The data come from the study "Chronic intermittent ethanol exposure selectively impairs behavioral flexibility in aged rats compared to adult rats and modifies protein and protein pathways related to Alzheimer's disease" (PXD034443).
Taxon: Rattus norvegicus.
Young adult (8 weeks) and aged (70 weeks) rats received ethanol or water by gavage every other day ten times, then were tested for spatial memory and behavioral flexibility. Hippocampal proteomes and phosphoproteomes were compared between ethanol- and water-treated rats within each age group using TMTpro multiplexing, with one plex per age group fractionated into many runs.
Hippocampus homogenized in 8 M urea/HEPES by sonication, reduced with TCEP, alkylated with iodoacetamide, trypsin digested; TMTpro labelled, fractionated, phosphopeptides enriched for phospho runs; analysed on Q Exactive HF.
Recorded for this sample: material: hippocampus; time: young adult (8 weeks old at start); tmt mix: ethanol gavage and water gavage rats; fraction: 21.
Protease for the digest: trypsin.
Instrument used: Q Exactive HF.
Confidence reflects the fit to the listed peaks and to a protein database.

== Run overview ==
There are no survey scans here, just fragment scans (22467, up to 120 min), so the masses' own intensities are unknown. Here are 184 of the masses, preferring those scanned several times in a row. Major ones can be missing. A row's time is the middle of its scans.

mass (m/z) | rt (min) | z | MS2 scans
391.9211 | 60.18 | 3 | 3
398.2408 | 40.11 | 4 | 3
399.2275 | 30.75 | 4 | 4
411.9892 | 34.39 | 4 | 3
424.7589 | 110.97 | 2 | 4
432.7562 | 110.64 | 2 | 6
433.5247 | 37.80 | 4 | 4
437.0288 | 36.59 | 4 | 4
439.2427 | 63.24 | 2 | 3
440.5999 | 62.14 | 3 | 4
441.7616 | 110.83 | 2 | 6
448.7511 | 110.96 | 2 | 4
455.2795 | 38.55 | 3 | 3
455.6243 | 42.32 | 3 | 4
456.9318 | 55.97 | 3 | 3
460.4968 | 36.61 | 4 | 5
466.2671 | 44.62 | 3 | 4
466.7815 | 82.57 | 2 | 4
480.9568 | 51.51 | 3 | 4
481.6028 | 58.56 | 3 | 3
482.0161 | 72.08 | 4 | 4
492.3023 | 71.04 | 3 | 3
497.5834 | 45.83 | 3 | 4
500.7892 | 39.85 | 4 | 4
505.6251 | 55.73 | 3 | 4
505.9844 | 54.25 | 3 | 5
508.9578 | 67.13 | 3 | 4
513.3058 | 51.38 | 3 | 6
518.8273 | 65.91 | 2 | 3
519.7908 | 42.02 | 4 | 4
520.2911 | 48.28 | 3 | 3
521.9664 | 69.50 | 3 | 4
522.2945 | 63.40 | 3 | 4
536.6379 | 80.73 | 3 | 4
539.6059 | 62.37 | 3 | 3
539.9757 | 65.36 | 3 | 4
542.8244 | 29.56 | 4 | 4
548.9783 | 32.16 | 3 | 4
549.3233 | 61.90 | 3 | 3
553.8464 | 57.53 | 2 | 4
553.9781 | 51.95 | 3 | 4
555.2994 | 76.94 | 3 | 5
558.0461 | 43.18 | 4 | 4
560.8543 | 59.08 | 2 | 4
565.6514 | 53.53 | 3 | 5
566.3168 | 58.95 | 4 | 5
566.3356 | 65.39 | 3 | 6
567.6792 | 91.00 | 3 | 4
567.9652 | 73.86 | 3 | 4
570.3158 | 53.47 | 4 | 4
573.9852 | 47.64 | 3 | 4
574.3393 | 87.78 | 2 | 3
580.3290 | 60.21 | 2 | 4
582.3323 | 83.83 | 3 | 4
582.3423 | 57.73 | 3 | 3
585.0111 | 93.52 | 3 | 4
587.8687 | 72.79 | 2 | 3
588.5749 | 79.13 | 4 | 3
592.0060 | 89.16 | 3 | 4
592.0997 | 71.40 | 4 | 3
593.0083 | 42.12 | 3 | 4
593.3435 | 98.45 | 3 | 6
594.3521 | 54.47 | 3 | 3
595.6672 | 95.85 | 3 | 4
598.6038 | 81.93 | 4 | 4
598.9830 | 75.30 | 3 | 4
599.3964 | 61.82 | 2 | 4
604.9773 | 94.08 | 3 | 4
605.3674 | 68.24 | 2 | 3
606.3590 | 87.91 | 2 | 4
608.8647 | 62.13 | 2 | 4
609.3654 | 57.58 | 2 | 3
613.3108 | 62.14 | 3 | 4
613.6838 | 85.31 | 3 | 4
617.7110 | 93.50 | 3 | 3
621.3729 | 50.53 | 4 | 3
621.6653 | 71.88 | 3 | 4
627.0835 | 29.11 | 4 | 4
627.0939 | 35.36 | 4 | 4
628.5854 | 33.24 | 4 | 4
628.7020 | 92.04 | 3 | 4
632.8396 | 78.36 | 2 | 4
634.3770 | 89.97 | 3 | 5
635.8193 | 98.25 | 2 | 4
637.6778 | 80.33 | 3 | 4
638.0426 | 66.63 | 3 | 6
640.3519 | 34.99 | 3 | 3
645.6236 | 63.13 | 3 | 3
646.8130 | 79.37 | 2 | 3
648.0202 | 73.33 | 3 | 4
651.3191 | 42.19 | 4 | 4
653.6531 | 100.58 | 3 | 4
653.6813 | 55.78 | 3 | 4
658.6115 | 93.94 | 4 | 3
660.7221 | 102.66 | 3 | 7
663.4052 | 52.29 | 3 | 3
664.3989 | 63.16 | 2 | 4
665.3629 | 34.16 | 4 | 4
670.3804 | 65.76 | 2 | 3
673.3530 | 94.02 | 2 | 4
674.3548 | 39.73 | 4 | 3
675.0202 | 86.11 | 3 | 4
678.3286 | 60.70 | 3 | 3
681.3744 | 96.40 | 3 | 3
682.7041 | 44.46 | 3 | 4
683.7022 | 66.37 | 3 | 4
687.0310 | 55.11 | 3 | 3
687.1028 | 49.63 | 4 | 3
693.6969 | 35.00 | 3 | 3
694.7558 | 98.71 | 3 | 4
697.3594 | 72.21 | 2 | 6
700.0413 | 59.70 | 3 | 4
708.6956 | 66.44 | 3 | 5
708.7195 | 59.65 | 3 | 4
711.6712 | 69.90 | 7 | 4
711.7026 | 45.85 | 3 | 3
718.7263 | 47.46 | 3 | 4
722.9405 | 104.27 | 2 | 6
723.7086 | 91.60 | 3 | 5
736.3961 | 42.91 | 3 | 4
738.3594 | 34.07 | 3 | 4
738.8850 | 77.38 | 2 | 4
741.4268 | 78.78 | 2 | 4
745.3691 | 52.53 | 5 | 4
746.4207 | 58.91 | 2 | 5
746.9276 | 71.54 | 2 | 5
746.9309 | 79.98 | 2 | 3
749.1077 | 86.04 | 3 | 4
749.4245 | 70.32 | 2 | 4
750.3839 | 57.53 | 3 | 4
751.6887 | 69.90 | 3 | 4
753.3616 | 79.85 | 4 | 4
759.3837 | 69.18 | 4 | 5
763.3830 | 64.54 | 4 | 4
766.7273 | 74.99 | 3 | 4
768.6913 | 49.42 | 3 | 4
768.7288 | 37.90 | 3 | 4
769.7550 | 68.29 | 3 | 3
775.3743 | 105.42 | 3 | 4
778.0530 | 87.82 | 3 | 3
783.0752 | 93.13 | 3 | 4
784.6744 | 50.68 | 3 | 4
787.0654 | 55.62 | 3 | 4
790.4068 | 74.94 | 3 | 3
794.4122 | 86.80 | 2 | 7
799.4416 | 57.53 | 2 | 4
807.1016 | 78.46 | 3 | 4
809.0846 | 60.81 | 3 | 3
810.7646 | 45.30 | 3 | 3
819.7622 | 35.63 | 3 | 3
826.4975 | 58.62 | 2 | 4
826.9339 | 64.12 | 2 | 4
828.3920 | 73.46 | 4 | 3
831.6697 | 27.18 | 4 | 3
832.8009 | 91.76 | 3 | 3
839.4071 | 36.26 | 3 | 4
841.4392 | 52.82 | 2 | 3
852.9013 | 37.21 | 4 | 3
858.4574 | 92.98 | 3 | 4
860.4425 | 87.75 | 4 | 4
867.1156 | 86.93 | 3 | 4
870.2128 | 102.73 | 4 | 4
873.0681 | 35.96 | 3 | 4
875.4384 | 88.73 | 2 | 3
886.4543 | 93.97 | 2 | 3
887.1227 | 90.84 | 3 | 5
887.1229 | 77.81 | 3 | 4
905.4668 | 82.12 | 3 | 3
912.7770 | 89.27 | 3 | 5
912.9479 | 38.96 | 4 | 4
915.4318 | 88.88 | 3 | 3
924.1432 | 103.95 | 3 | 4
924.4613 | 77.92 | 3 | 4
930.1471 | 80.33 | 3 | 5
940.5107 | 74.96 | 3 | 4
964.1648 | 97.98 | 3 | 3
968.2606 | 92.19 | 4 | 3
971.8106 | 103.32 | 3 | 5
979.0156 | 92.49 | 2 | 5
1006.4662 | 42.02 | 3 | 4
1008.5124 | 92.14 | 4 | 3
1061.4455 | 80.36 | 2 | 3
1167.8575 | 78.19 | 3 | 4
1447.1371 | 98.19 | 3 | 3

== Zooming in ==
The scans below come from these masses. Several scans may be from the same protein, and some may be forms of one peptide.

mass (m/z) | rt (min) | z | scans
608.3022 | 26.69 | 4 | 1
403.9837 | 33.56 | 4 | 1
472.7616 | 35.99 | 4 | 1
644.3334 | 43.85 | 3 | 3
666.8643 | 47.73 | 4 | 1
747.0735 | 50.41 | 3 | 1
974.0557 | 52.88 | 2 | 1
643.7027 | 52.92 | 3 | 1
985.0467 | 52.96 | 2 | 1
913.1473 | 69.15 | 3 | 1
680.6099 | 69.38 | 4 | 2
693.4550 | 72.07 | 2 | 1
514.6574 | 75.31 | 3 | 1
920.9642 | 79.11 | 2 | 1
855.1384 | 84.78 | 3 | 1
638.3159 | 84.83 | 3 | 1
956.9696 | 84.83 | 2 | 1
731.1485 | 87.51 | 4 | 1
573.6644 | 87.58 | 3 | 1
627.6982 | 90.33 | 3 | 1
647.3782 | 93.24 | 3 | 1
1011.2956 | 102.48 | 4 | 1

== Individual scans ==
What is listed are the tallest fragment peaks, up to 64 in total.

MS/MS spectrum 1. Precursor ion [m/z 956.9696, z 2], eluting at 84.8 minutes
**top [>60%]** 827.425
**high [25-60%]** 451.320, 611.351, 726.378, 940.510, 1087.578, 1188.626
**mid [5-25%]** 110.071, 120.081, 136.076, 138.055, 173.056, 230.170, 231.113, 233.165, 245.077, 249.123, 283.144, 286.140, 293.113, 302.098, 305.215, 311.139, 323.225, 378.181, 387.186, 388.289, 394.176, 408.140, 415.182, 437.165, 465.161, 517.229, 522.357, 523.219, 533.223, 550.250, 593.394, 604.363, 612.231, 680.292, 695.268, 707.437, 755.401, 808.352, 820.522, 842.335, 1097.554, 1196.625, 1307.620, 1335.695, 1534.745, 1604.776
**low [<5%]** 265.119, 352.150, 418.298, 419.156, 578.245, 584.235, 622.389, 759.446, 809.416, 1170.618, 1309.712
Match: IGDEYFTFITDC[Carbamidomethyl]K[TMTpro]
Assignment confidence: 99%
Peak labels: imm. F at 120.081 | imm. Y at 136.076 | GD internal at 173.056 | FT-H2O internal at 231.113 | DE internal at 245.077 | FT internal at 249.123 | EY-CO internal at 265.119 | YF-CO internal at 283.144 | b3 at 286.140 | EY internal at 293.113 | GDE internal at 302.098 | intact tag at 305.215 | YF internal at 311.139 | a4 at 387.186 | DEY internal at 408.140 | b4 at 415.182 | y1 at 451.320 | GDEY internal at 465.161 | a5 at 550.250 | b5 at 578.245 | y2 at 611.351 | y3 at 726.378 | b7-H2O at 808.352 | y4-H2O at 809.416 | y4 at 827.425 | y5 at 940.510 | y6 at 1087.578 | y7-H2O at 1170.618 | y7 at 1188.626 | y8 at 1335.695

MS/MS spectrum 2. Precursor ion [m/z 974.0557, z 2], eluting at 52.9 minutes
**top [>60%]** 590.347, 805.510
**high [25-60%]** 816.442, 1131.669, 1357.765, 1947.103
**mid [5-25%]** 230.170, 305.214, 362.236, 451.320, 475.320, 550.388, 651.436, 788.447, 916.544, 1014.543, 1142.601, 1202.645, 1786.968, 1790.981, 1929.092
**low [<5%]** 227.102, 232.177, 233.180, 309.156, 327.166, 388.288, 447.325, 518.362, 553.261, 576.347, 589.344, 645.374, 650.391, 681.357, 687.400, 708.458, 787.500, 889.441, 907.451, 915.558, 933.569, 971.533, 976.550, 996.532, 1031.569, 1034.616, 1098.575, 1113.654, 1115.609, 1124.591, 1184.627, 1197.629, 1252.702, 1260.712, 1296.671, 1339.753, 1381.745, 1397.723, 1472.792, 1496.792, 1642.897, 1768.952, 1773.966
Match: [TMTpro]-GLDPEPTQPGTVK[TMTpro]
Assignment confidence: 99%
Peak labels: PE internal at 227.102 | intact tag at 305.214 | PTQ-H2O internal at 309.156 | PTQ internal at 327.166 | b1 at 362.236 | a2 at 447.325 | y1 at 451.320 | b2 at 475.320 | y2 at 550.388 | PEPTQ internal at 553.261 | b3 at 590.347 | y3 at 651.436 | b4 at 687.400 | y4 at 708.458 | y5-H2O at 787.500 | a5 at 788.447 | y5 at 805.510 | b5 at 816.442 | y6-H2O at 915.558 | y6-NH3 at 916.544 | y6 at 933.569 | b7-H2O at 996.532 | b7 at 1014.543 | y7 at 1034.616 | y8-H2O at 1113.654 | b8-H2O at 1124.591 | y8 at 1131.669 | b8 at 1142.601 | y9 at 1260.712 | b10 at 1296.671 | y10-H2O at 1339.753 | y10 at 1357.765 | b11 at 1397.723 | y11 at 1472.792 | b12 at 1496.792 | precursor at 1947.103

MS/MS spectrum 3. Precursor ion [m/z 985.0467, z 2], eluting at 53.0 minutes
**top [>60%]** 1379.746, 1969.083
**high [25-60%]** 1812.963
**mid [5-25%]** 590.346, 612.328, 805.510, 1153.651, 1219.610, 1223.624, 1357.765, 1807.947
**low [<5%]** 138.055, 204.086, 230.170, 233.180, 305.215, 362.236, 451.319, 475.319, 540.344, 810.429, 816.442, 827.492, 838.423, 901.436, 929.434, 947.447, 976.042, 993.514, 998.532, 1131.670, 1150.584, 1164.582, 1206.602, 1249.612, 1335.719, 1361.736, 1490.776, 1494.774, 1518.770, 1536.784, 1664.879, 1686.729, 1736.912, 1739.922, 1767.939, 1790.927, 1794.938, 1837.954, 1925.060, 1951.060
Against scan 2, this peptide measures about 21.98 Da heavier. The peaks in common include that scan's b1, b2, b3, y1, y5 and y8. Shifted by that mass: that scan's b5 to 838.423, b8 to 1164.582, b12 to 1518.770, y10 to 1379.746, y11 to 1494.774.
Match: [TMTpro]-GLDPEPTQPGTVK[TMTpro] plus a sodium ion in place of a proton (+21.982 Da), site not determined
Assignment confidence: 90%
Peak labels: intact tag at 305.215 | b1 at 362.236 | y1 at 451.319 | b2 at 475.319 | b3 at 590.346 | y5 at 805.510 | a5 at 810.429 | b5 at 838.423 | precursor-H2O++ at 976.042 | y8 at 1131.670 | b8 at 1164.582 | y10-H2O at 1361.736 | y10 at 1379.746 | a12 at 1490.776 | y11 at 1494.774 | b12 at 1518.770 | precursor at 1969.083

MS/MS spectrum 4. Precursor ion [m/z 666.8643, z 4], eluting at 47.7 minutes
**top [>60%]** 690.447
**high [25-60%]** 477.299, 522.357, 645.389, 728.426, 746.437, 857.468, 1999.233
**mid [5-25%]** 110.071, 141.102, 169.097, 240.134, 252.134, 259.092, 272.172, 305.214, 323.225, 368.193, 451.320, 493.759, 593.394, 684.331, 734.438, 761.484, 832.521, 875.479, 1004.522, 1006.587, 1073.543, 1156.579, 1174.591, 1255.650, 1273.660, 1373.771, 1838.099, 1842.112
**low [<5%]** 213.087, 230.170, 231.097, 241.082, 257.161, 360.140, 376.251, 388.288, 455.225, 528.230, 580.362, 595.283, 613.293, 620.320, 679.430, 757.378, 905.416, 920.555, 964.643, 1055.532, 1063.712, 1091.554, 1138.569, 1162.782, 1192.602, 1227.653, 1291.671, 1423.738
Match: [TMTpro]-ATPATEESTVPAAQSSAAPAAK[TMTpro]
Assignment confidence: 99%
Peak labels: PA-CO internal at 141.102 | PA internal at 169.097 | TE-H2O internal at 213.087 | TE internal at 231.097 | PAA internal at 240.134 | EE-H2O internal at 241.082 | EE internal at 259.092 | intact tag at 305.214 | TEE internal at 360.140 | PAAQ internal at 368.193 | b1 at 376.251 | y1 at 451.320 | PAAQS internal at 455.225 | b2 at 477.299 | y2 at 522.357 | PATEE internal at 528.230 | y3 at 593.394 | b4 at 645.389 | y4 at 690.447 | b5-H2O at 728.426 | b5 at 746.437 | y5 at 761.484 | y6 at 832.521 | b6-H2O at 857.468 | b6 at 875.479 | b7 at 1004.522 | y8 at 1006.587 | b8-H2O at 1073.543 | b8 at 1091.554 | b9-H2O at 1174.591 | b9 at 1192.602 | b10-H2O at 1273.660 | b10 at 1291.671 | y12 at 1373.771

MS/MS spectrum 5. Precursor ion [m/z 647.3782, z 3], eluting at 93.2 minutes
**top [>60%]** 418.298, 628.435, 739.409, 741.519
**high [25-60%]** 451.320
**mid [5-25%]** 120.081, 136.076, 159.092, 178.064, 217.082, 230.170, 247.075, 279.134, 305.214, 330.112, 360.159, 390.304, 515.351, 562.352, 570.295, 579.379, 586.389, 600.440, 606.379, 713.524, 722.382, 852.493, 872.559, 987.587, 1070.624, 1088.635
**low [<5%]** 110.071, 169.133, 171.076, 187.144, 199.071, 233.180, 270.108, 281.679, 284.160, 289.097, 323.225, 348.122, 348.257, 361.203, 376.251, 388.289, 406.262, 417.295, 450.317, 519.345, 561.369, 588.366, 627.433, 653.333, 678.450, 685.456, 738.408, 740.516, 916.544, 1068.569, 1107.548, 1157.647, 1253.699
Match: [TMTpro]-LPLLMDTIC[Carbamidomethyl]QK[TMTpro]
Assignment confidence: 99%
Peak labels: DT-H2O internal at 199.071 | DT internal at 217.082 | MD internal at 247.075 | y2-NH3++ at 281.679 | C[Carbamidomethyl]Q internal at 289.097 | intact tag at 305.214 | MDT-H2O internal at 330.112 | MDT internal at 348.122 | LMD internal at 360.159 | a1 at 390.304 | b1 at 418.298 | y1 at 451.320 | b2 at 515.351 | y2-H2O at 561.369 | y2-NH3 at 562.352 | PLLMD internal at 570.295 | y2 at 579.379 | a3 at 600.440 | b3 at 628.435 | a4 at 713.524 | y3-NH3 at 722.382 | y3 at 739.409 | b4 at 741.519 | y4 at 852.493 | b5 at 872.559 | b6 at 987.587 | y6 at 1068.569 | b7-H2O at 1070.624 | b7 at 1088.635

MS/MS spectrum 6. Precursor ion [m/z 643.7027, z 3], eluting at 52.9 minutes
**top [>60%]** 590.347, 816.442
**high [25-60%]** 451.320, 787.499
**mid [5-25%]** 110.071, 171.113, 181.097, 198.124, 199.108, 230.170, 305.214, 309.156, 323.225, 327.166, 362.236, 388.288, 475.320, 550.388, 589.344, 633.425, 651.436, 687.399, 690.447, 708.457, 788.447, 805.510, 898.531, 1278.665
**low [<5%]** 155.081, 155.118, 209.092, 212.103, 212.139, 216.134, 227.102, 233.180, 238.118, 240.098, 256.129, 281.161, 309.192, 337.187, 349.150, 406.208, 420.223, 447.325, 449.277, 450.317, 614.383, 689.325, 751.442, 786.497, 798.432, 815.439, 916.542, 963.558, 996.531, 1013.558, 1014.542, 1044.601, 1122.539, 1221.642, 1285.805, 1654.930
Compared with scan 2, this peptide measures about 18.01 Da lighter. The peaks in common include that scan's b3, b4, b5, y1, y2, y3, y4 and y5. Shifted by that mass: scan 2's b7 to 996.531, b10 to 1278.665.
Match: [TMTpro]-GLDPEPT[Dehydrated]QPGTVK[TMTpro]
Assignment confidence: 60%
Close rivals: [TMTpro]-GLDPEPTQPGT[Dehydrated]VK[TMTpro], 5%
Positional isomers that this scan does not fully resolve.
Peak labels (first sequence): PG internal at 155.081 | PT[Dehydrated] internal at 181.097 | PE-CO internal at 199.108 | PE-H2O internal at 209.092 | T[Dehydrated]Q internal at 212.103 | PE internal at 227.102 | PGT-H2O internal at 238.118 | PGT internal at 256.129 | intact tag at 305.214 | PT[Dehydrated]Q internal at 309.156 | b1 at 362.236 | PT[Dehydrated]QP internal at 406.208 | a2 at 447.325 | y1 at 451.320 | b2 at 475.320 | y2 at 550.388 | b3 at 590.347 | y3-H2O at 633.425 | y3 at 651.436 | b4 at 687.399 | y4-H2O at 690.447 | y4 at 708.457 | y5-H2O at 787.499 | a5 at 788.447 | b5-H2O at 798.432 | y5 at 805.510 | b5 at 816.442 | y6-NH3 at 916.542 | b7 at 996.531 | b9 at 1221.642 | b10 at 1278.665

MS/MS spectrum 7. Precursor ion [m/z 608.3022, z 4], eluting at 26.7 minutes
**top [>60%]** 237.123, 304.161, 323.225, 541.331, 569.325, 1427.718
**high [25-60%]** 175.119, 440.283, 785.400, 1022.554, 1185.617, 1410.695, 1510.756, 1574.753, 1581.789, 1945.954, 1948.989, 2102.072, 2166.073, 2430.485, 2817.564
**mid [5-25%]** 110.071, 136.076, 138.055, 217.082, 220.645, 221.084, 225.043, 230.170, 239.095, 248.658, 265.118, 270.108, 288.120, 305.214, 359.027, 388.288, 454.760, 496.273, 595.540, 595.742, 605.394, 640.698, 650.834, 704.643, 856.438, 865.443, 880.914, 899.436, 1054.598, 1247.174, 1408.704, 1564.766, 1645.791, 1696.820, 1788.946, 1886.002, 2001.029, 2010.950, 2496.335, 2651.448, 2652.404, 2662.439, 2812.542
Match: [TMTpro]-TYTDAM[Oxidation]QNYNGK[TMTpro]DER
Assignment confidence: 99%
Peak labels: imm. Y at 136.076 | y1 at 175.119 | TDA-H2O internal at 270.108 | TDA internal at 288.120 | y2 at 304.161 | intact tag at 305.214 | y5++ at 454.760 | a2 at 541.331 | b2 at 569.325 | b4 at 785.400 | b5 at 856.438 | y12++ at 880.914 | y6 at 1022.554 | y7 at 1185.617 | y9-NH3 at 1410.695 | y9 at 1427.718 | y10-CH4SO at 1510.756 | y10 at 1574.753 | y11-CH4SO at 1581.789 | y11 at 1645.791 | y12-CH4SO at 1696.820

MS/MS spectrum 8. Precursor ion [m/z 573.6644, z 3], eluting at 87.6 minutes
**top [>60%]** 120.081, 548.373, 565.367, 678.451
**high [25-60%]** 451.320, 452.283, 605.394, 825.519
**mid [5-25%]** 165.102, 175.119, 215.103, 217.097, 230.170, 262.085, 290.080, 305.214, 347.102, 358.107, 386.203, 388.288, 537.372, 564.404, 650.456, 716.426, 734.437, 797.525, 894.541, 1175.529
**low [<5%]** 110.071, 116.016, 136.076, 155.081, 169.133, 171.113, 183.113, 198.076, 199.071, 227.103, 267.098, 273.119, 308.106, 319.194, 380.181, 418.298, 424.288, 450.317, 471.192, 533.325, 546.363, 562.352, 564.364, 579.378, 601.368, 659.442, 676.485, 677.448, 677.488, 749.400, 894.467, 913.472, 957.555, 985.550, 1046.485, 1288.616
Match: [TMTpro]-FLLFC[Carbamidomethyl]EGPK[TMTpro]
Assignment confidence: 99%
Peak labels: imm. F at 120.081 | GP internal at 155.081 | C[Carbamidomethyl]E-CO internal at 262.085 | C[Carbamidomethyl]E internal at 290.080 | intact tag at 305.214 | FC[Carbamidomethyl] internal at 308.106 | C[Carbamidomethyl]EG internal at 347.102 | a1 at 424.288 | y1 at 451.320 | b1 at 452.283 | a2 at 537.372 | y2 at 548.373 | b2 at 565.367 | y3 at 605.394 | a3 at 650.456 | b3 at 678.451 | y4-H2O at 716.426 | y4 at 734.437 | a4 at 797.525 | b4 at 825.519 | y5 at 894.467 | a5 at 957.555 | b5 at 985.550

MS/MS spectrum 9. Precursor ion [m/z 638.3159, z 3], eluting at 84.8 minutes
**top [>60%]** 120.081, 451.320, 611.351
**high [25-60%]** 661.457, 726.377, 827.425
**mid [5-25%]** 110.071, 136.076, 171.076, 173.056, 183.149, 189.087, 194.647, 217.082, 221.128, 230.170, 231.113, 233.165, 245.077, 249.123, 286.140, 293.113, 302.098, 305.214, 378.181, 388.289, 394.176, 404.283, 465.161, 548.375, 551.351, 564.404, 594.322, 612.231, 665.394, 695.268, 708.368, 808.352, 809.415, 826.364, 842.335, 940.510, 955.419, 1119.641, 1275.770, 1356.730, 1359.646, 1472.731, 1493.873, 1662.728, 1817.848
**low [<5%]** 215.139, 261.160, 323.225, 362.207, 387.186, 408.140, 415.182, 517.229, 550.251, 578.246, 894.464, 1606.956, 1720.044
The same neutral mass as scan 1, in a different charge state and at about the same time. Recurring here: scan 1's b3, b4, b5, y1, y2, y3, y4 and y5.
Match: IGDEYFTFITDC[Carbamidomethyl]K[TMTpro]
Assignment confidence: 99%
Peak labels: imm. F at 120.081 | imm. Y at 136.076 | GD internal at 173.056 | TD-CO internal at 189.087 | IT internal at 215.139 | TD internal at 217.082 | FT-CO internal at 221.128 | FT-H2O internal at 231.113 | FI-CO internal at 233.165 | DE internal at 245.077 | FT internal at 249.123 | FI internal at 261.160 | b3 at 286.140 | EY internal at 293.113 | GDE internal at 302.098 | intact tag at 305.214 | TFI internal at 362.207 | a4 at 387.186 | DEY internal at 408.140 | b4 at 415.182 | y1 at 451.320 | GDEY internal at 465.161 | a5 at 550.251 | b5 at 578.246 | y2-NH3 at 594.322 | y2 at 611.351 | y3-H2O at 708.368 | y3 at 726.377 | b7-H2O at 808.352 | y4-H2O at 809.415 | b7 at 826.364 | y4 at 827.425 | y5 at 940.510 | b8-H2O at 955.419

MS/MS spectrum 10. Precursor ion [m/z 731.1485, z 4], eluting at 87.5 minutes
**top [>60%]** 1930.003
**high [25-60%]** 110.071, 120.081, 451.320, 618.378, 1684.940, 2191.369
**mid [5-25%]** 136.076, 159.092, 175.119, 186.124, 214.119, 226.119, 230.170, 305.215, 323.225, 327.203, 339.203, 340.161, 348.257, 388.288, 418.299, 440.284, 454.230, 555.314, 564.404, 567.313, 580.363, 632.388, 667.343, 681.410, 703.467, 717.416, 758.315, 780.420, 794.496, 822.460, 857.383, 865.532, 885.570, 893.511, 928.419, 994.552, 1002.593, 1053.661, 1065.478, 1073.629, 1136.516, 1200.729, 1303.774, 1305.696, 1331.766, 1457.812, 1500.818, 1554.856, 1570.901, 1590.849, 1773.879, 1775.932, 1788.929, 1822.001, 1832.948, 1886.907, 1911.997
Match: NVLLDPQLVPGGGASEMAVAHALTEK[TMTpro]
Assignment confidence: 99%
Peak labels: imm. H at 110.071 | a2 at 186.124 | b2 at 214.119 | PQ internal at 226.119 | intact tag at 305.215 | b3 at 327.203 | PQL internal at 339.203 | PGGGA internal at 340.161 | b4 at 440.284 | y1 at 451.320 | LDPQ internal at 454.230 | b5 at 555.314 | y2 at 580.363 | y3 at 681.410 | b7 at 780.420 | y4 at 794.496 | y5 at 865.532 | b8 at 893.511 | y6 at 1002.593 | y7 at 1073.629 | y12 at 1590.849 | y15 at 1775.932 | y16 at 1832.948 | y17-H2O at 1911.997 | y17 at 1930.003

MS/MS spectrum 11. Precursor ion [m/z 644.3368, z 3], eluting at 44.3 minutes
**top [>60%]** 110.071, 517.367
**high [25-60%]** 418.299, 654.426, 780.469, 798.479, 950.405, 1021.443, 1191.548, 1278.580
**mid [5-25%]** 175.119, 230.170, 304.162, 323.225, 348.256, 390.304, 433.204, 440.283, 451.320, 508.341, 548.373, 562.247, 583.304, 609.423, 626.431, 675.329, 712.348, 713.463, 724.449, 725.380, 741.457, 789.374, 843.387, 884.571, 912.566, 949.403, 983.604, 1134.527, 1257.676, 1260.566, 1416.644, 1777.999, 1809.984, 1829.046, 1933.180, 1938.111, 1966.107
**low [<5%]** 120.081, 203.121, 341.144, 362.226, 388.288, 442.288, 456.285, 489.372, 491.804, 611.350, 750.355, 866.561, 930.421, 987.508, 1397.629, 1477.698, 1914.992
Match: [TMTpro]-IVHSGLAC[Carbamidomethyl]NIEEER
Assignment confidence: 99%
Peak labels: imm. H at 110.071 | y1 at 175.119 | y2 at 304.162 | b4-H2O++ at 362.226 | a1 at 390.304 | b1 at 418.299 | y3 at 433.204 | b6++ at 456.285 | a2 at 489.372 | b7++ at 491.804 | b2 at 517.367 | y4 at 562.247 | a3 at 626.431 | b3 at 654.426 | y5 at 675.329 | a4 at 713.463 | b4 at 741.457 | b5-H2O at 780.469 | y6 at 789.374 | b5 at 798.479 | y7 at 949.403

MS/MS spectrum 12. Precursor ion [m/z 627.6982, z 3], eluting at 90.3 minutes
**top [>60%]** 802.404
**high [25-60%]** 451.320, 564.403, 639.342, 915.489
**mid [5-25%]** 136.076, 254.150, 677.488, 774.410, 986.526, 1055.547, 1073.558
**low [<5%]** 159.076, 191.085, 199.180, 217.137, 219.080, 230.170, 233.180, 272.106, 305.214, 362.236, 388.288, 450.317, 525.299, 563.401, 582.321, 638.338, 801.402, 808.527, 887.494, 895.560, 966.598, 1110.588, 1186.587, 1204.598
Match: [TMTpro]-GYGGYIASMILK[TMTpro]
Assignment confidence: 99%
Peak labels: imm. Y at 136.076 | AS internal at 159.076 | SM-CO internal at 191.085 | SM internal at 219.080 | intact tag at 305.214 | b1 at 362.236 | y1 at 451.320 | b2 at 525.299 | y2 at 564.403 | b3 at 582.321 | b4 at 639.342 | y3 at 677.488 | a5 at 774.410 | b5 at 802.404 | y4 at 808.527 | a6 at 887.494 | y5 at 895.560 | b6 at 915.489 | y6 at 966.598 | b7 at 986.526 | b8-H2O at 1055.547 | b8 at 1073.558 | b9-H2O at 1186.587 | b9 at 1204.598

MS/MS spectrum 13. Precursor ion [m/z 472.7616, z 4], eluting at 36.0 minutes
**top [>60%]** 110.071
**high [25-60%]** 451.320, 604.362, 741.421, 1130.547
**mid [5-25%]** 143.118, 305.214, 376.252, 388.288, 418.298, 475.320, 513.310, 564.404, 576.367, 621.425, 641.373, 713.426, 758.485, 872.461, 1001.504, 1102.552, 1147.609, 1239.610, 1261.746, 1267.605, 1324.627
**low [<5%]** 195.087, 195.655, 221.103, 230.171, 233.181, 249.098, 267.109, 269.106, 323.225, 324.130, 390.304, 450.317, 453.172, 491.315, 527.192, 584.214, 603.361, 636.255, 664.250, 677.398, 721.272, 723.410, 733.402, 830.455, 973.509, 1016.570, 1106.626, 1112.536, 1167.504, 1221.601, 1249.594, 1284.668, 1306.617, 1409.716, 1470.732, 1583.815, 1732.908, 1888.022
Match: [TMTpro]-IGEHMEEHGIK[TMTpro]
Assignment confidence: 99%
Peak labels: imm. H at 110.071 | HG internal at 195.087 | EH-H2O internal at 249.098 | EH internal at 267.109 | HM internal at 269.106 | intact tag at 305.214 | GEH internal at 324.130 | a1 at 390.304 | b1 at 418.298 | y1 at 451.320 | EEHG internal at 453.172 | b2 at 475.320 | EHME internal at 527.192 | y2 at 564.404 | a3 at 576.367 | b3 at 604.362 | y3 at 621.425 | a4 at 713.426 | b4-H2O at 723.410 | b4 at 741.421 | y4 at 758.485 | b5 at 872.461 | a6 at 973.509 | b6 at 1001.504 | y6 at 1016.570 | a7 at 1102.552 | b7-H2O at 1112.536 | b7 at 1130.547 | y7 at 1147.609 | a8 at 1239.610 | b8-H2O at 1249.594 | b8 at 1267.605 | y8 at 1284.668 | b9-H2O at 1306.617 | b9 at 1324.627 | y10 at 1470.732 | precursor at 1888.022

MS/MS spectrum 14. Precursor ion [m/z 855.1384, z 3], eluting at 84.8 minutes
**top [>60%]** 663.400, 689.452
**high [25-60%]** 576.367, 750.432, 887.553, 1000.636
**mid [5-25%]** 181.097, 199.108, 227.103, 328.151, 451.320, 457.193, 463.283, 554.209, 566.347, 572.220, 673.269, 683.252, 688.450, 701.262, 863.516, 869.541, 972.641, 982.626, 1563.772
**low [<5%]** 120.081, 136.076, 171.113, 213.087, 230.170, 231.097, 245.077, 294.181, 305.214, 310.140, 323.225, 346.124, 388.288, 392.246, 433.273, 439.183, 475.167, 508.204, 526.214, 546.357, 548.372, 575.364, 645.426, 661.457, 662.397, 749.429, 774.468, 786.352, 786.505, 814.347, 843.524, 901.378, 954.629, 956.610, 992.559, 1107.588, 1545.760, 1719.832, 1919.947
Match: [TMTpro]-SALLPTIPETEDEISPDK[TMTpro]
Assignment confidence: 99%
Peak labels: PT-CO internal at 171.113 | PT-H2O internal at 181.097 | PT internal at 199.108 | PD internal at 213.087 | PE internal at 227.103 | ET internal at 231.097 | ED internal at 245.077 | intact tag at 305.214 | PET-H2O internal at 310.140 | PET internal at 328.151 | TED internal at 346.124 | b1 at 392.246 | y1 at 451.320 | PETE internal at 457.193 | b2 at 463.283 | ETED internal at 475.167 | a3 at 548.372 | y2 at 566.347 | PETED internal at 572.220 | b3 at 576.367 | a4 at 661.457 | y3 at 663.400 | b4 at 689.452 | PETEDE internal at 701.262 | y4 at 750.432 | b5 at 786.505 | y5 at 863.516 | b6-H2O at 869.541 | b6 at 887.553 | a7 at 972.641 | b7-H2O at 982.626 | y6 at 992.559 | b7 at 1000.636 | y7 at 1107.588 | y11-H2O at 1545.760 | y11 at 1563.772

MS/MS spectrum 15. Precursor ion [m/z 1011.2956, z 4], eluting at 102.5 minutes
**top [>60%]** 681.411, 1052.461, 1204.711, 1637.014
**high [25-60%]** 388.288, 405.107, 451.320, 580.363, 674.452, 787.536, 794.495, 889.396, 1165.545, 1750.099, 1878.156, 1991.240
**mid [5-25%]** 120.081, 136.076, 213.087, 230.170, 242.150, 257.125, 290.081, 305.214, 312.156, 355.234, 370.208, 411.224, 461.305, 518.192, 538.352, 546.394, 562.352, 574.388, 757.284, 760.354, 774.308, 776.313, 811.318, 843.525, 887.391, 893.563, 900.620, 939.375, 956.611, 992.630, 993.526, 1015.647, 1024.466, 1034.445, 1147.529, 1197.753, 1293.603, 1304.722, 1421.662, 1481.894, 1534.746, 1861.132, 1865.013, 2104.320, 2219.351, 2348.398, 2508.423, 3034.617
Match: ILQM[Oxidation]EEEYIQQLC[Carbamidomethyl]EDIIQLK[TMTpro]PDVVITEK[TMTpro]
Assignment confidence: 99%
Peak labels: imm. Y at 136.076 | PD internal at 213.087 | LQ internal at 242.150 | QQ internal at 257.125 | C[Carbamidomethyl]E internal at 290.081 | intact tag at 305.214 | PDV internal at 312.156 | b3 at 355.234 | IQQ internal at 370.208 | C[Carbamidomethyl]ED internal at 405.107 | PDVV internal at 411.224 | y1 at 451.320 | LC[Carbamidomethyl]ED internal at 518.192 | LK[TMTpro] internal at 546.394 | y2-H2O at 562.352 | y2 at 580.363 | QLK[TMTpro] internal at 674.452 | y3 at 681.411 | b6 at 760.354 | IQLK[TMTpro] internal at 787.536 | y4 at 794.495 | b7 at 889.396 | y5 at 893.563 | y6 at 992.630 | a8 at 1024.466 | b8-H2O at 1034.445 | b8 at 1052.461 | b9-H2O at 1147.529 | b9 at 1165.545 | y8 at 1204.711 | b10 at 1293.603 | b11 at 1421.662 | b12 at 1534.746 | y9 at 1637.014 | y10 at 1750.099 | y11-NH3 at 1861.132 | y11 at 1878.156 | y12 at 1991.240 | y13 at 2104.320 | y14 at 2219.351 | y15 at 2348.398 | y16 at 2508.423

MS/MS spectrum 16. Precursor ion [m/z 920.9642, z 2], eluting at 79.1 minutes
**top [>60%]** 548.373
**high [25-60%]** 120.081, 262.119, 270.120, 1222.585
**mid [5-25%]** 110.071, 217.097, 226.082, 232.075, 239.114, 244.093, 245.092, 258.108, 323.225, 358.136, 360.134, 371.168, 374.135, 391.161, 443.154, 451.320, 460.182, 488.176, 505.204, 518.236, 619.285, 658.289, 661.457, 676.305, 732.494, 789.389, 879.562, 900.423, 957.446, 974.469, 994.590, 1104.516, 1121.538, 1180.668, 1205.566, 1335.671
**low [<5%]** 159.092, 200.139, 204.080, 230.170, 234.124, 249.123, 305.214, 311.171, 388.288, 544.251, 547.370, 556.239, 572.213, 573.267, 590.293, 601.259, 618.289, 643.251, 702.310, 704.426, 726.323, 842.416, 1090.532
Match: C[Carbamidomethyl]AQETAWDFALPK[TMTpro]
Assignment confidence: 99%
Peak labels: imm. F at 120.081 | imm. W at 159.092 | a2 at 204.080 | b2 at 232.075 | intact tag at 305.214 | b3 at 360.134 | y1 at 451.320 | y2 at 548.373 | b5-H2O at 572.213 | b6-H2O at 643.251 | y3 at 661.457 | y4 at 732.494 | y5 at 879.562 | y6 at 994.590 | y7 at 1180.668

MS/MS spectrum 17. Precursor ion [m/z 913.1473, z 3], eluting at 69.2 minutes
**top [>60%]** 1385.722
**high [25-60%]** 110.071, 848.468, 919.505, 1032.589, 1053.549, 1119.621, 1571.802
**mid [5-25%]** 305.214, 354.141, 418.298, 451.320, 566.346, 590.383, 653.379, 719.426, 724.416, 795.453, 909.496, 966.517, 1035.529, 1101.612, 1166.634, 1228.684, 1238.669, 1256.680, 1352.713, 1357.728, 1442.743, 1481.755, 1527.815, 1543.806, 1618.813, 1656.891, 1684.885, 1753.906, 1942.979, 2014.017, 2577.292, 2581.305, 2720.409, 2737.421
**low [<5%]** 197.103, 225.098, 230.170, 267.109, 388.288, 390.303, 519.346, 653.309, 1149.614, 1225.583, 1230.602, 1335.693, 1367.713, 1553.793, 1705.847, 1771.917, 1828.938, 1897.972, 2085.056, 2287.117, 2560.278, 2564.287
Match: [TMTpro]-ITAEEAISHEWISGNAASDK[TMTpro]
Assignment confidence: 99%
Peak labels: imm. H at 110.071 | SH-CO internal at 197.103 | SH internal at 225.098 | HE internal at 267.109 | intact tag at 305.214 | SHE internal at 354.141 | a1 at 390.303 | b1 at 418.298 | y1 at 451.320 | b2 at 519.346 | y2 at 566.346 | b3 at 590.383 | y3 at 653.379 | b4 at 719.426 | y4 at 724.416 | y5 at 795.453 | b5 at 848.468 | y6 at 909.496 | b6 at 919.505 | y7 at 966.517 | b7 at 1032.589 | y8-H2O at 1035.529 | y8 at 1053.549 | b8-H2O at 1101.612 | b8 at 1119.621 | y9-NH3 at 1149.614 | y9 at 1166.634 | a9 at 1228.684 | b9-H2O at 1238.669 | b9 at 1256.680 | y10-NH3 at 1335.693 | y10 at 1352.713 | a10 at 1357.728 | b10-H2O at 1367.713 | b10 at 1385.722 | y11 at 1481.755 | a11 at 1543.806 | b11-H2O at 1553.793 | b11 at 1571.802 | y12 at 1618.813 | a12 at 1656.891 | b12 at 1684.885 | y13 at 1705.847 | b13-H2O at 1753.906 | b13 at 1771.917 | b14 at 1828.938 | b15 at 1942.979 | b16 at 2014.017 | b17 at 2085.056 | b19 at 2287.117 | precursor at 2737.421

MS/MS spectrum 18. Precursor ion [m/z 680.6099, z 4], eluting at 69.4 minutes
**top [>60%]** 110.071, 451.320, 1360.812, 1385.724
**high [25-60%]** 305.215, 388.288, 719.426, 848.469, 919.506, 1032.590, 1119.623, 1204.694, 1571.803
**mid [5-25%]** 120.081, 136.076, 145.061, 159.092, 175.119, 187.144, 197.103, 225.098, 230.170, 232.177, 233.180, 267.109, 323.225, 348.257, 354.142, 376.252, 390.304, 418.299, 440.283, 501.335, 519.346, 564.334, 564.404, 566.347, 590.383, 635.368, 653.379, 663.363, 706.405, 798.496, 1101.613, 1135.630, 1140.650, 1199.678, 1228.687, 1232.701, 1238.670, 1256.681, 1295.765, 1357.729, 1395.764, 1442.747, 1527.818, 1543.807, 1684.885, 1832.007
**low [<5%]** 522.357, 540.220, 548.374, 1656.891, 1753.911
Compared with scan 17, this peptide measures about 18.01 Da lighter. The peaks in common include that scan's b7, b8, b9, b10, b11, b12, y1 and y2. Moved by the same mass: scan 17's y3 to 635.368, y4 to 706.405.
Match: [TMTpro]-ITAEEAISHEWISGNAAS[Dehydrated]DK[TMTpro]
Assignment confidence: 70%
Close rivals: [TMTpro]-ITAEEAISHEWIS[Dehydrated]GNAASDK[TMTpro], 10%
Positional isomers that this scan does not fully resolve.
Peak labels (first sequence): imm. H at 110.071 | SG internal at 145.061 | imm. W at 159.092 | SH-CO internal at 197.103 | SH internal at 225.098 | HE internal at 267.109 | intact tag at 305.215 | SHE internal at 354.142 | a1 at 390.304 | b1 at 418.299 | y1 at 451.320 | b2-H2O at 501.335 | b2 at 519.346 | SHEW internal at 540.220 | y2 at 566.347 | b3 at 590.383 | y3 at 635.368 | y4 at 706.405 | b4 at 719.426 | b5 at 848.469 | b6 at 919.506 | b7 at 1032.590 | b8-H2O at 1101.613 | b8 at 1119.623 | a9 at 1228.687 | b9-H2O at 1238.670 | b9 at 1256.681 | a10 at 1357.729 | b10 at 1385.724 | a11 at 1543.807 | b11 at 1571.803 | a12 at 1656.891 | b12 at 1684.885 | b13-H2O at 1753.911

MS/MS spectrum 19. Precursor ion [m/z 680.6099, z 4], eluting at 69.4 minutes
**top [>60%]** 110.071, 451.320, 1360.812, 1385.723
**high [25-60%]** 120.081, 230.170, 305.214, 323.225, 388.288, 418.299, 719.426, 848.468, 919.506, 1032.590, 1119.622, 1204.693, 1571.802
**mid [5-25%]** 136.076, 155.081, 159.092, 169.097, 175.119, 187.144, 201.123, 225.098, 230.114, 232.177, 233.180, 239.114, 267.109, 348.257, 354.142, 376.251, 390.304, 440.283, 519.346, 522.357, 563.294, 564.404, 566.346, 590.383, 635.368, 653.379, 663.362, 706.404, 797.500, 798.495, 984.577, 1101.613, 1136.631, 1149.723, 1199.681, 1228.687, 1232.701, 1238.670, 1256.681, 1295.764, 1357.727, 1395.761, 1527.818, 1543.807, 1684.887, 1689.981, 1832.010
Match: [TMTpro]-ITAEEAISHEWISGNAAS[Dehydrated]DK[TMTpro]
Assignment confidence: 40%
Close rivals: [TMTpro]-ITAEEAISHEWIS[Dehydrated]GNAASDK[TMTpro], 30%
Positional isomers that this scan does not fully resolve.
Peak labels (first sequence): imm. H at 110.071 | imm. W at 159.092 | IS internal at 201.123 | SH internal at 225.098 | HE-CO internal at 239.114 | HE internal at 267.109 | intact tag at 305.214 | SHE internal at 354.142 | a1 at 390.304 | b1 at 418.299 | y1 at 451.320 | b2 at 519.346 | y2 at 566.346 | b3 at 590.383 | y3 at 635.368 | y4 at 706.404 | b4 at 719.426 | b5 at 848.468 | b6 at 919.506 | b7 at 1032.590 | b8-H2O at 1101.613 | b8 at 1119.622 | a9 at 1228.687 | b9-H2O at 1238.670 | b9 at 1256.681 | a10 at 1357.727 | b10 at 1385.723 | a11 at 1543.807 | b11 at 1571.802 | b12 at 1684.887

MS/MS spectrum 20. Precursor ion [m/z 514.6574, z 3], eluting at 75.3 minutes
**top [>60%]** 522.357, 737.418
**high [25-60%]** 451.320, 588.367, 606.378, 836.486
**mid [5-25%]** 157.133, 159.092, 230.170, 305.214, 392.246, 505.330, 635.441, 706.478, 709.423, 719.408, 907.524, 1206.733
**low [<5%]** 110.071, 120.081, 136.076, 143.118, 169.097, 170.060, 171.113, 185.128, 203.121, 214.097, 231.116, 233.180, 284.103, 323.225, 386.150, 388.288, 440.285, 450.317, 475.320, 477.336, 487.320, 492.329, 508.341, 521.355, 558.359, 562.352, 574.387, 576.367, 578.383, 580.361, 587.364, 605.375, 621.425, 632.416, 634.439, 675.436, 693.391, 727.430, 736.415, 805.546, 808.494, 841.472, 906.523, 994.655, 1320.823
Match: [TMTpro]-SLTMVALAK[TMTpro]
Assignment confidence: 99%
Peak labels: VA-CO internal at 143.118 | AL-CO internal at 157.133 | VA internal at 171.113 | AL internal at 185.128 | MV-CO internal at 203.121 | MV internal at 231.116 | intact tag at 305.214 | b1 at 392.246 | y1 at 451.320 | a2 at 477.336 | b2-H2O at 487.320 | b2 at 505.330 | y2 at 522.357 | a3 at 578.383 | b3-H2O at 588.367 | b3 at 606.378 | y3 at 635.441 | y4 at 706.478 | a4 at 709.423 | b4-H2O at 719.408 | b4 at 737.418 | y5 at 805.546 | a5 at 808.494 | b5 at 836.486 | b6 at 907.524

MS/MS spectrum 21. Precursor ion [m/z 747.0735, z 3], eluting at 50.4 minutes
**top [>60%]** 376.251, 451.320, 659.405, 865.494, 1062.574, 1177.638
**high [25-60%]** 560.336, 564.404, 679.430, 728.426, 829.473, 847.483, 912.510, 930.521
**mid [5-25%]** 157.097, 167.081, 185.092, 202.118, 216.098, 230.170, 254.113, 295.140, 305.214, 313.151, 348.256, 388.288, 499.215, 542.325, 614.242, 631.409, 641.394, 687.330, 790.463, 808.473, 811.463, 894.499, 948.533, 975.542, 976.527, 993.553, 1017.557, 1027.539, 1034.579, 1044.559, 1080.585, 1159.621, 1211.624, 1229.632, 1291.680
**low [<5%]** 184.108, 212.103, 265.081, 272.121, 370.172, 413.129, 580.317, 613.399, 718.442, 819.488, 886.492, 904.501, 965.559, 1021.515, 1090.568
Match: [TMTpro]-APSVSTTNPSQGEDLK[TMTpro]
Assignment confidence: 99%
Peak labels: PS-CO internal at 157.097 | PS-H2O internal at 167.081 | NP-CO internal at 184.108 | PS internal at 185.092 | NP internal at 212.103 | TN internal at 216.098 | TNP-H2O internal at 295.140 | intact tag at 305.214 | TNP internal at 313.151 | a1 at 348.256 | PSQG internal at 370.172 | b1 at 376.251 | y1 at 451.320 | PSQGE internal at 499.215 | b3-H2O at 542.325 | b3 at 560.336 | y2 at 564.404 | y8-H2O++ at 580.317 | PSQGED internal at 614.242 | a4 at 631.409 | b4-H2O at 641.394 | b4 at 659.405 | y3 at 679.430 | b5-H2O at 728.426 | y4-H2O at 790.463 | y4 at 808.473 | a6 at 819.488 | b6-H2O at 829.473 | b6 at 847.483 | y5 at 865.494 | b7-H2O at 930.521 | b7 at 948.533 | y6-H2O at 975.542 | y6-NH3 at 976.527 | y6 at 993.553 | a8 at 1034.579 | b8-H2O at 1044.559 | b8 at 1062.574 | y7 at 1080.585 | b9 at 1159.621 | y8 at 1177.638 | b10-NH3 at 1229.632 | y9 at 1291.680

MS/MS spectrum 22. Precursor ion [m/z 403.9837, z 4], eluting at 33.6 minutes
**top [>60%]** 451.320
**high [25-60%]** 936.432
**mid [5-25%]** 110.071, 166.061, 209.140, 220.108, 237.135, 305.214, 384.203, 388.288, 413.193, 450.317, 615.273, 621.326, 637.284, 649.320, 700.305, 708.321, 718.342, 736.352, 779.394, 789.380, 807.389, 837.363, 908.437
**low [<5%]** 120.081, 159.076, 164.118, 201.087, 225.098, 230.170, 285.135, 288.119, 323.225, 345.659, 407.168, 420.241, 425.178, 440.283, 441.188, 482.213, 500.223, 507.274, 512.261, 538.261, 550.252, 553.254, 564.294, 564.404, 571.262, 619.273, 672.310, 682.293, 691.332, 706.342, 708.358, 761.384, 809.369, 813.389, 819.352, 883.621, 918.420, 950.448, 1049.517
Match: VHFQHSAELIK[TMTpro]
Assignment confidence: 99%
Peak labels: imm. H at 110.071 | imm. F at 120.081 | SA internal at 159.076 | AE internal at 201.087 | a2 at 209.140 | HS internal at 225.098 | b2 at 237.135 | HF internal at 285.135 | SAE internal at 288.119 | intact tag at 305.214 | b3 at 384.203 | HFQ internal at 413.193 | HSAE internal at 425.178 | y1 at 451.320 | FQHS internal at 500.223 | b4 at 512.261 | HFQH internal at 550.252 | y2 at 564.404 | a5 at 621.326 | b5 at 649.320 | a6 at 708.358 | b6-H2O at 718.342 | b6 at 736.352 | a7 at 779.394 | b7-H2O at 789.380 | b7 at 807.389 | a8 at 908.437 | b8-H2O at 918.420 | b8 at 936.432 | b9 at 1049.517

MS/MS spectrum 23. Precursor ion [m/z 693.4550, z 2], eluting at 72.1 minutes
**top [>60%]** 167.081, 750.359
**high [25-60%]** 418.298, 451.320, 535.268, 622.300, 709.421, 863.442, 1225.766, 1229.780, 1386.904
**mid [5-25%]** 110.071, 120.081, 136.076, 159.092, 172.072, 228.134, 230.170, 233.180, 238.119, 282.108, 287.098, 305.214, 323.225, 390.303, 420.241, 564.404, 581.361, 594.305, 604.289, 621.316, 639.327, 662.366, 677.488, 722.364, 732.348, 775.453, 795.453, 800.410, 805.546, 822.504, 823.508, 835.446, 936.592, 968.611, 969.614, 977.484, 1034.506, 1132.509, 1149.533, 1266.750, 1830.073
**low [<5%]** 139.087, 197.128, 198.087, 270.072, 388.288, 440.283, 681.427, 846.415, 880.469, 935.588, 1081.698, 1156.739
Match: [TMTpro]-LYGAILK[TMTpro]
Assignment confidence: 95%
Peak labels: imm. Y at 136.076 | intact tag at 305.214 | a1 at 390.303 | b1 at 418.298 | y1 at 451.320 | y2 at 564.404 | b2 at 581.361 | y3 at 677.488 | a4 at 681.427 | b4 at 709.421 | y5 at 805.546 | b5 at 822.504 | b6 at 935.588 | y6 at 968.611

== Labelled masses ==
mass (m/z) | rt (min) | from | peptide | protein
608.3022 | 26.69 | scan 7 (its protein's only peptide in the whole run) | [TMTpro]-TYTDAM[Oxidation]QNYNGK[TMTpro]DER | Tspan7 (rests on one peptide)
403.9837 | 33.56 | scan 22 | VHFQHSAELIK[TMTpro] | Dpp10
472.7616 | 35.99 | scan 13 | [TMTpro]-IGEHMEEHGIK[TMTpro] | Txnrd1
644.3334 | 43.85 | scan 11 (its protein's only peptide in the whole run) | [TMTpro]-IVHSGLAC[Carbamidomethyl]NIEEER | Mdga2 (rests on one peptide)
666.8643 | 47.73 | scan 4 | [TMTpro]-ATPATEESTVPAAQSSAAPAAK[TMTpro] | Camkv
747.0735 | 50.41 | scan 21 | [TMTpro]-APSVSTTNPSQGEDLK[TMTpro] | Ncam1
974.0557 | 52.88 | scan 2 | [TMTpro]-GLDPEPTQPGTVK[TMTpro] | Ncam1
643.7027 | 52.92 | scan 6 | [TMTpro]-GLDPEPT[Dehydrated]QPGTVK[TMTpro] (uncertain) | Ncam1, if the peptide is right
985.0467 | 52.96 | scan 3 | [TMTpro]-GLDPEPTQPGTVK[TMTpro] plus a sodium ion in place of a proton (+21.982 Da), site not determined | Ncam1
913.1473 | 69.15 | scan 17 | [TMTpro]-ITAEEAISHEWISGNAASDK[TMTpro] | Camkv
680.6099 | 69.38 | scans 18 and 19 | [TMTpro]-ITAEEAISHEWISGNAAS[Dehydrated]DK[TMTpro] (uncertain) | Camkv, if the peptide is right
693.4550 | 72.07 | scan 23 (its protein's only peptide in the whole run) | [TMTpro]-LYGAILK[TMTpro] | Chka (rests on one peptide)
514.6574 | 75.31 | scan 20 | [TMTpro]-SLTMVALAK[TMTpro] | Lactb
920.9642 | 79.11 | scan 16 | C[Carbamidomethyl]AQETAWDFALPK[TMTpro] | Micu1
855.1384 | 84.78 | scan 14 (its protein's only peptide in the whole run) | [TMTpro]-SALLPTIPETEDEISPDK[TMTpro] | Crbn (rests on one peptide)
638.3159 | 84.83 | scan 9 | IGDEYFTFITDC[Carbamidomethyl]K[TMTpro] | Cct3
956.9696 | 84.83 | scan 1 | IGDEYFTFITDC[Carbamidomethyl]K[TMTpro] | Cct3
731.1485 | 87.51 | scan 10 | NVLLDPQLVPGGGASEMAVAHALTEK[TMTpro] | Cct3
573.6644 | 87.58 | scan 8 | [TMTpro]-FLLFC[Carbamidomethyl]EGPK[TMTpro] | Dpp10
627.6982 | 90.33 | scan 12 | [TMTpro]-GYGGYIASMILK[TMTpro] | Dpp10
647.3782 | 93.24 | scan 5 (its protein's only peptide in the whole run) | [TMTpro]-LPLLMDTIC[Carbamidomethyl]QK[TMTpro] | Arhgef26 (rests on one peptide)
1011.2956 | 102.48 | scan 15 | ILQM[Oxidation]EEEYIQQLC[Carbamidomethyl]EDIIQLK[TMTpro]PDVVITEK[TMTpro] | Cct3

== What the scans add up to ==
- Scans 1, 9, 10 and 15: 3 peptides of T-complex protein 1 subunit gamma (Cct3, Q6P502). These scans cover residues 267-294, 355-367 and 400-425 of its 545 residues.
- Scans 2, 3 and 21: 2 peptides of Neural cell adhesion molecule 1 (Ncam1, A0A8I6ACD2). These scans cover residues 983-995 and 1011-1026 of its 1119 residues. Scan 6 may belong here too.
- Scans 4 and 17: 2 peptides of CaM kinase-like vesicle-associated protein (Camkv, Q63092). These scans cover residues 275-294 and 437-458 of its 504 residues. Scans 18 and 19 may belong here too.
- Scans 8, 12 and 22: 3 peptides of Inactive dipeptidyl peptidase 10 (Dpp10, Q6Q629). These scans cover residues 489-497, 651-662 and 730-740 of its 796 residues.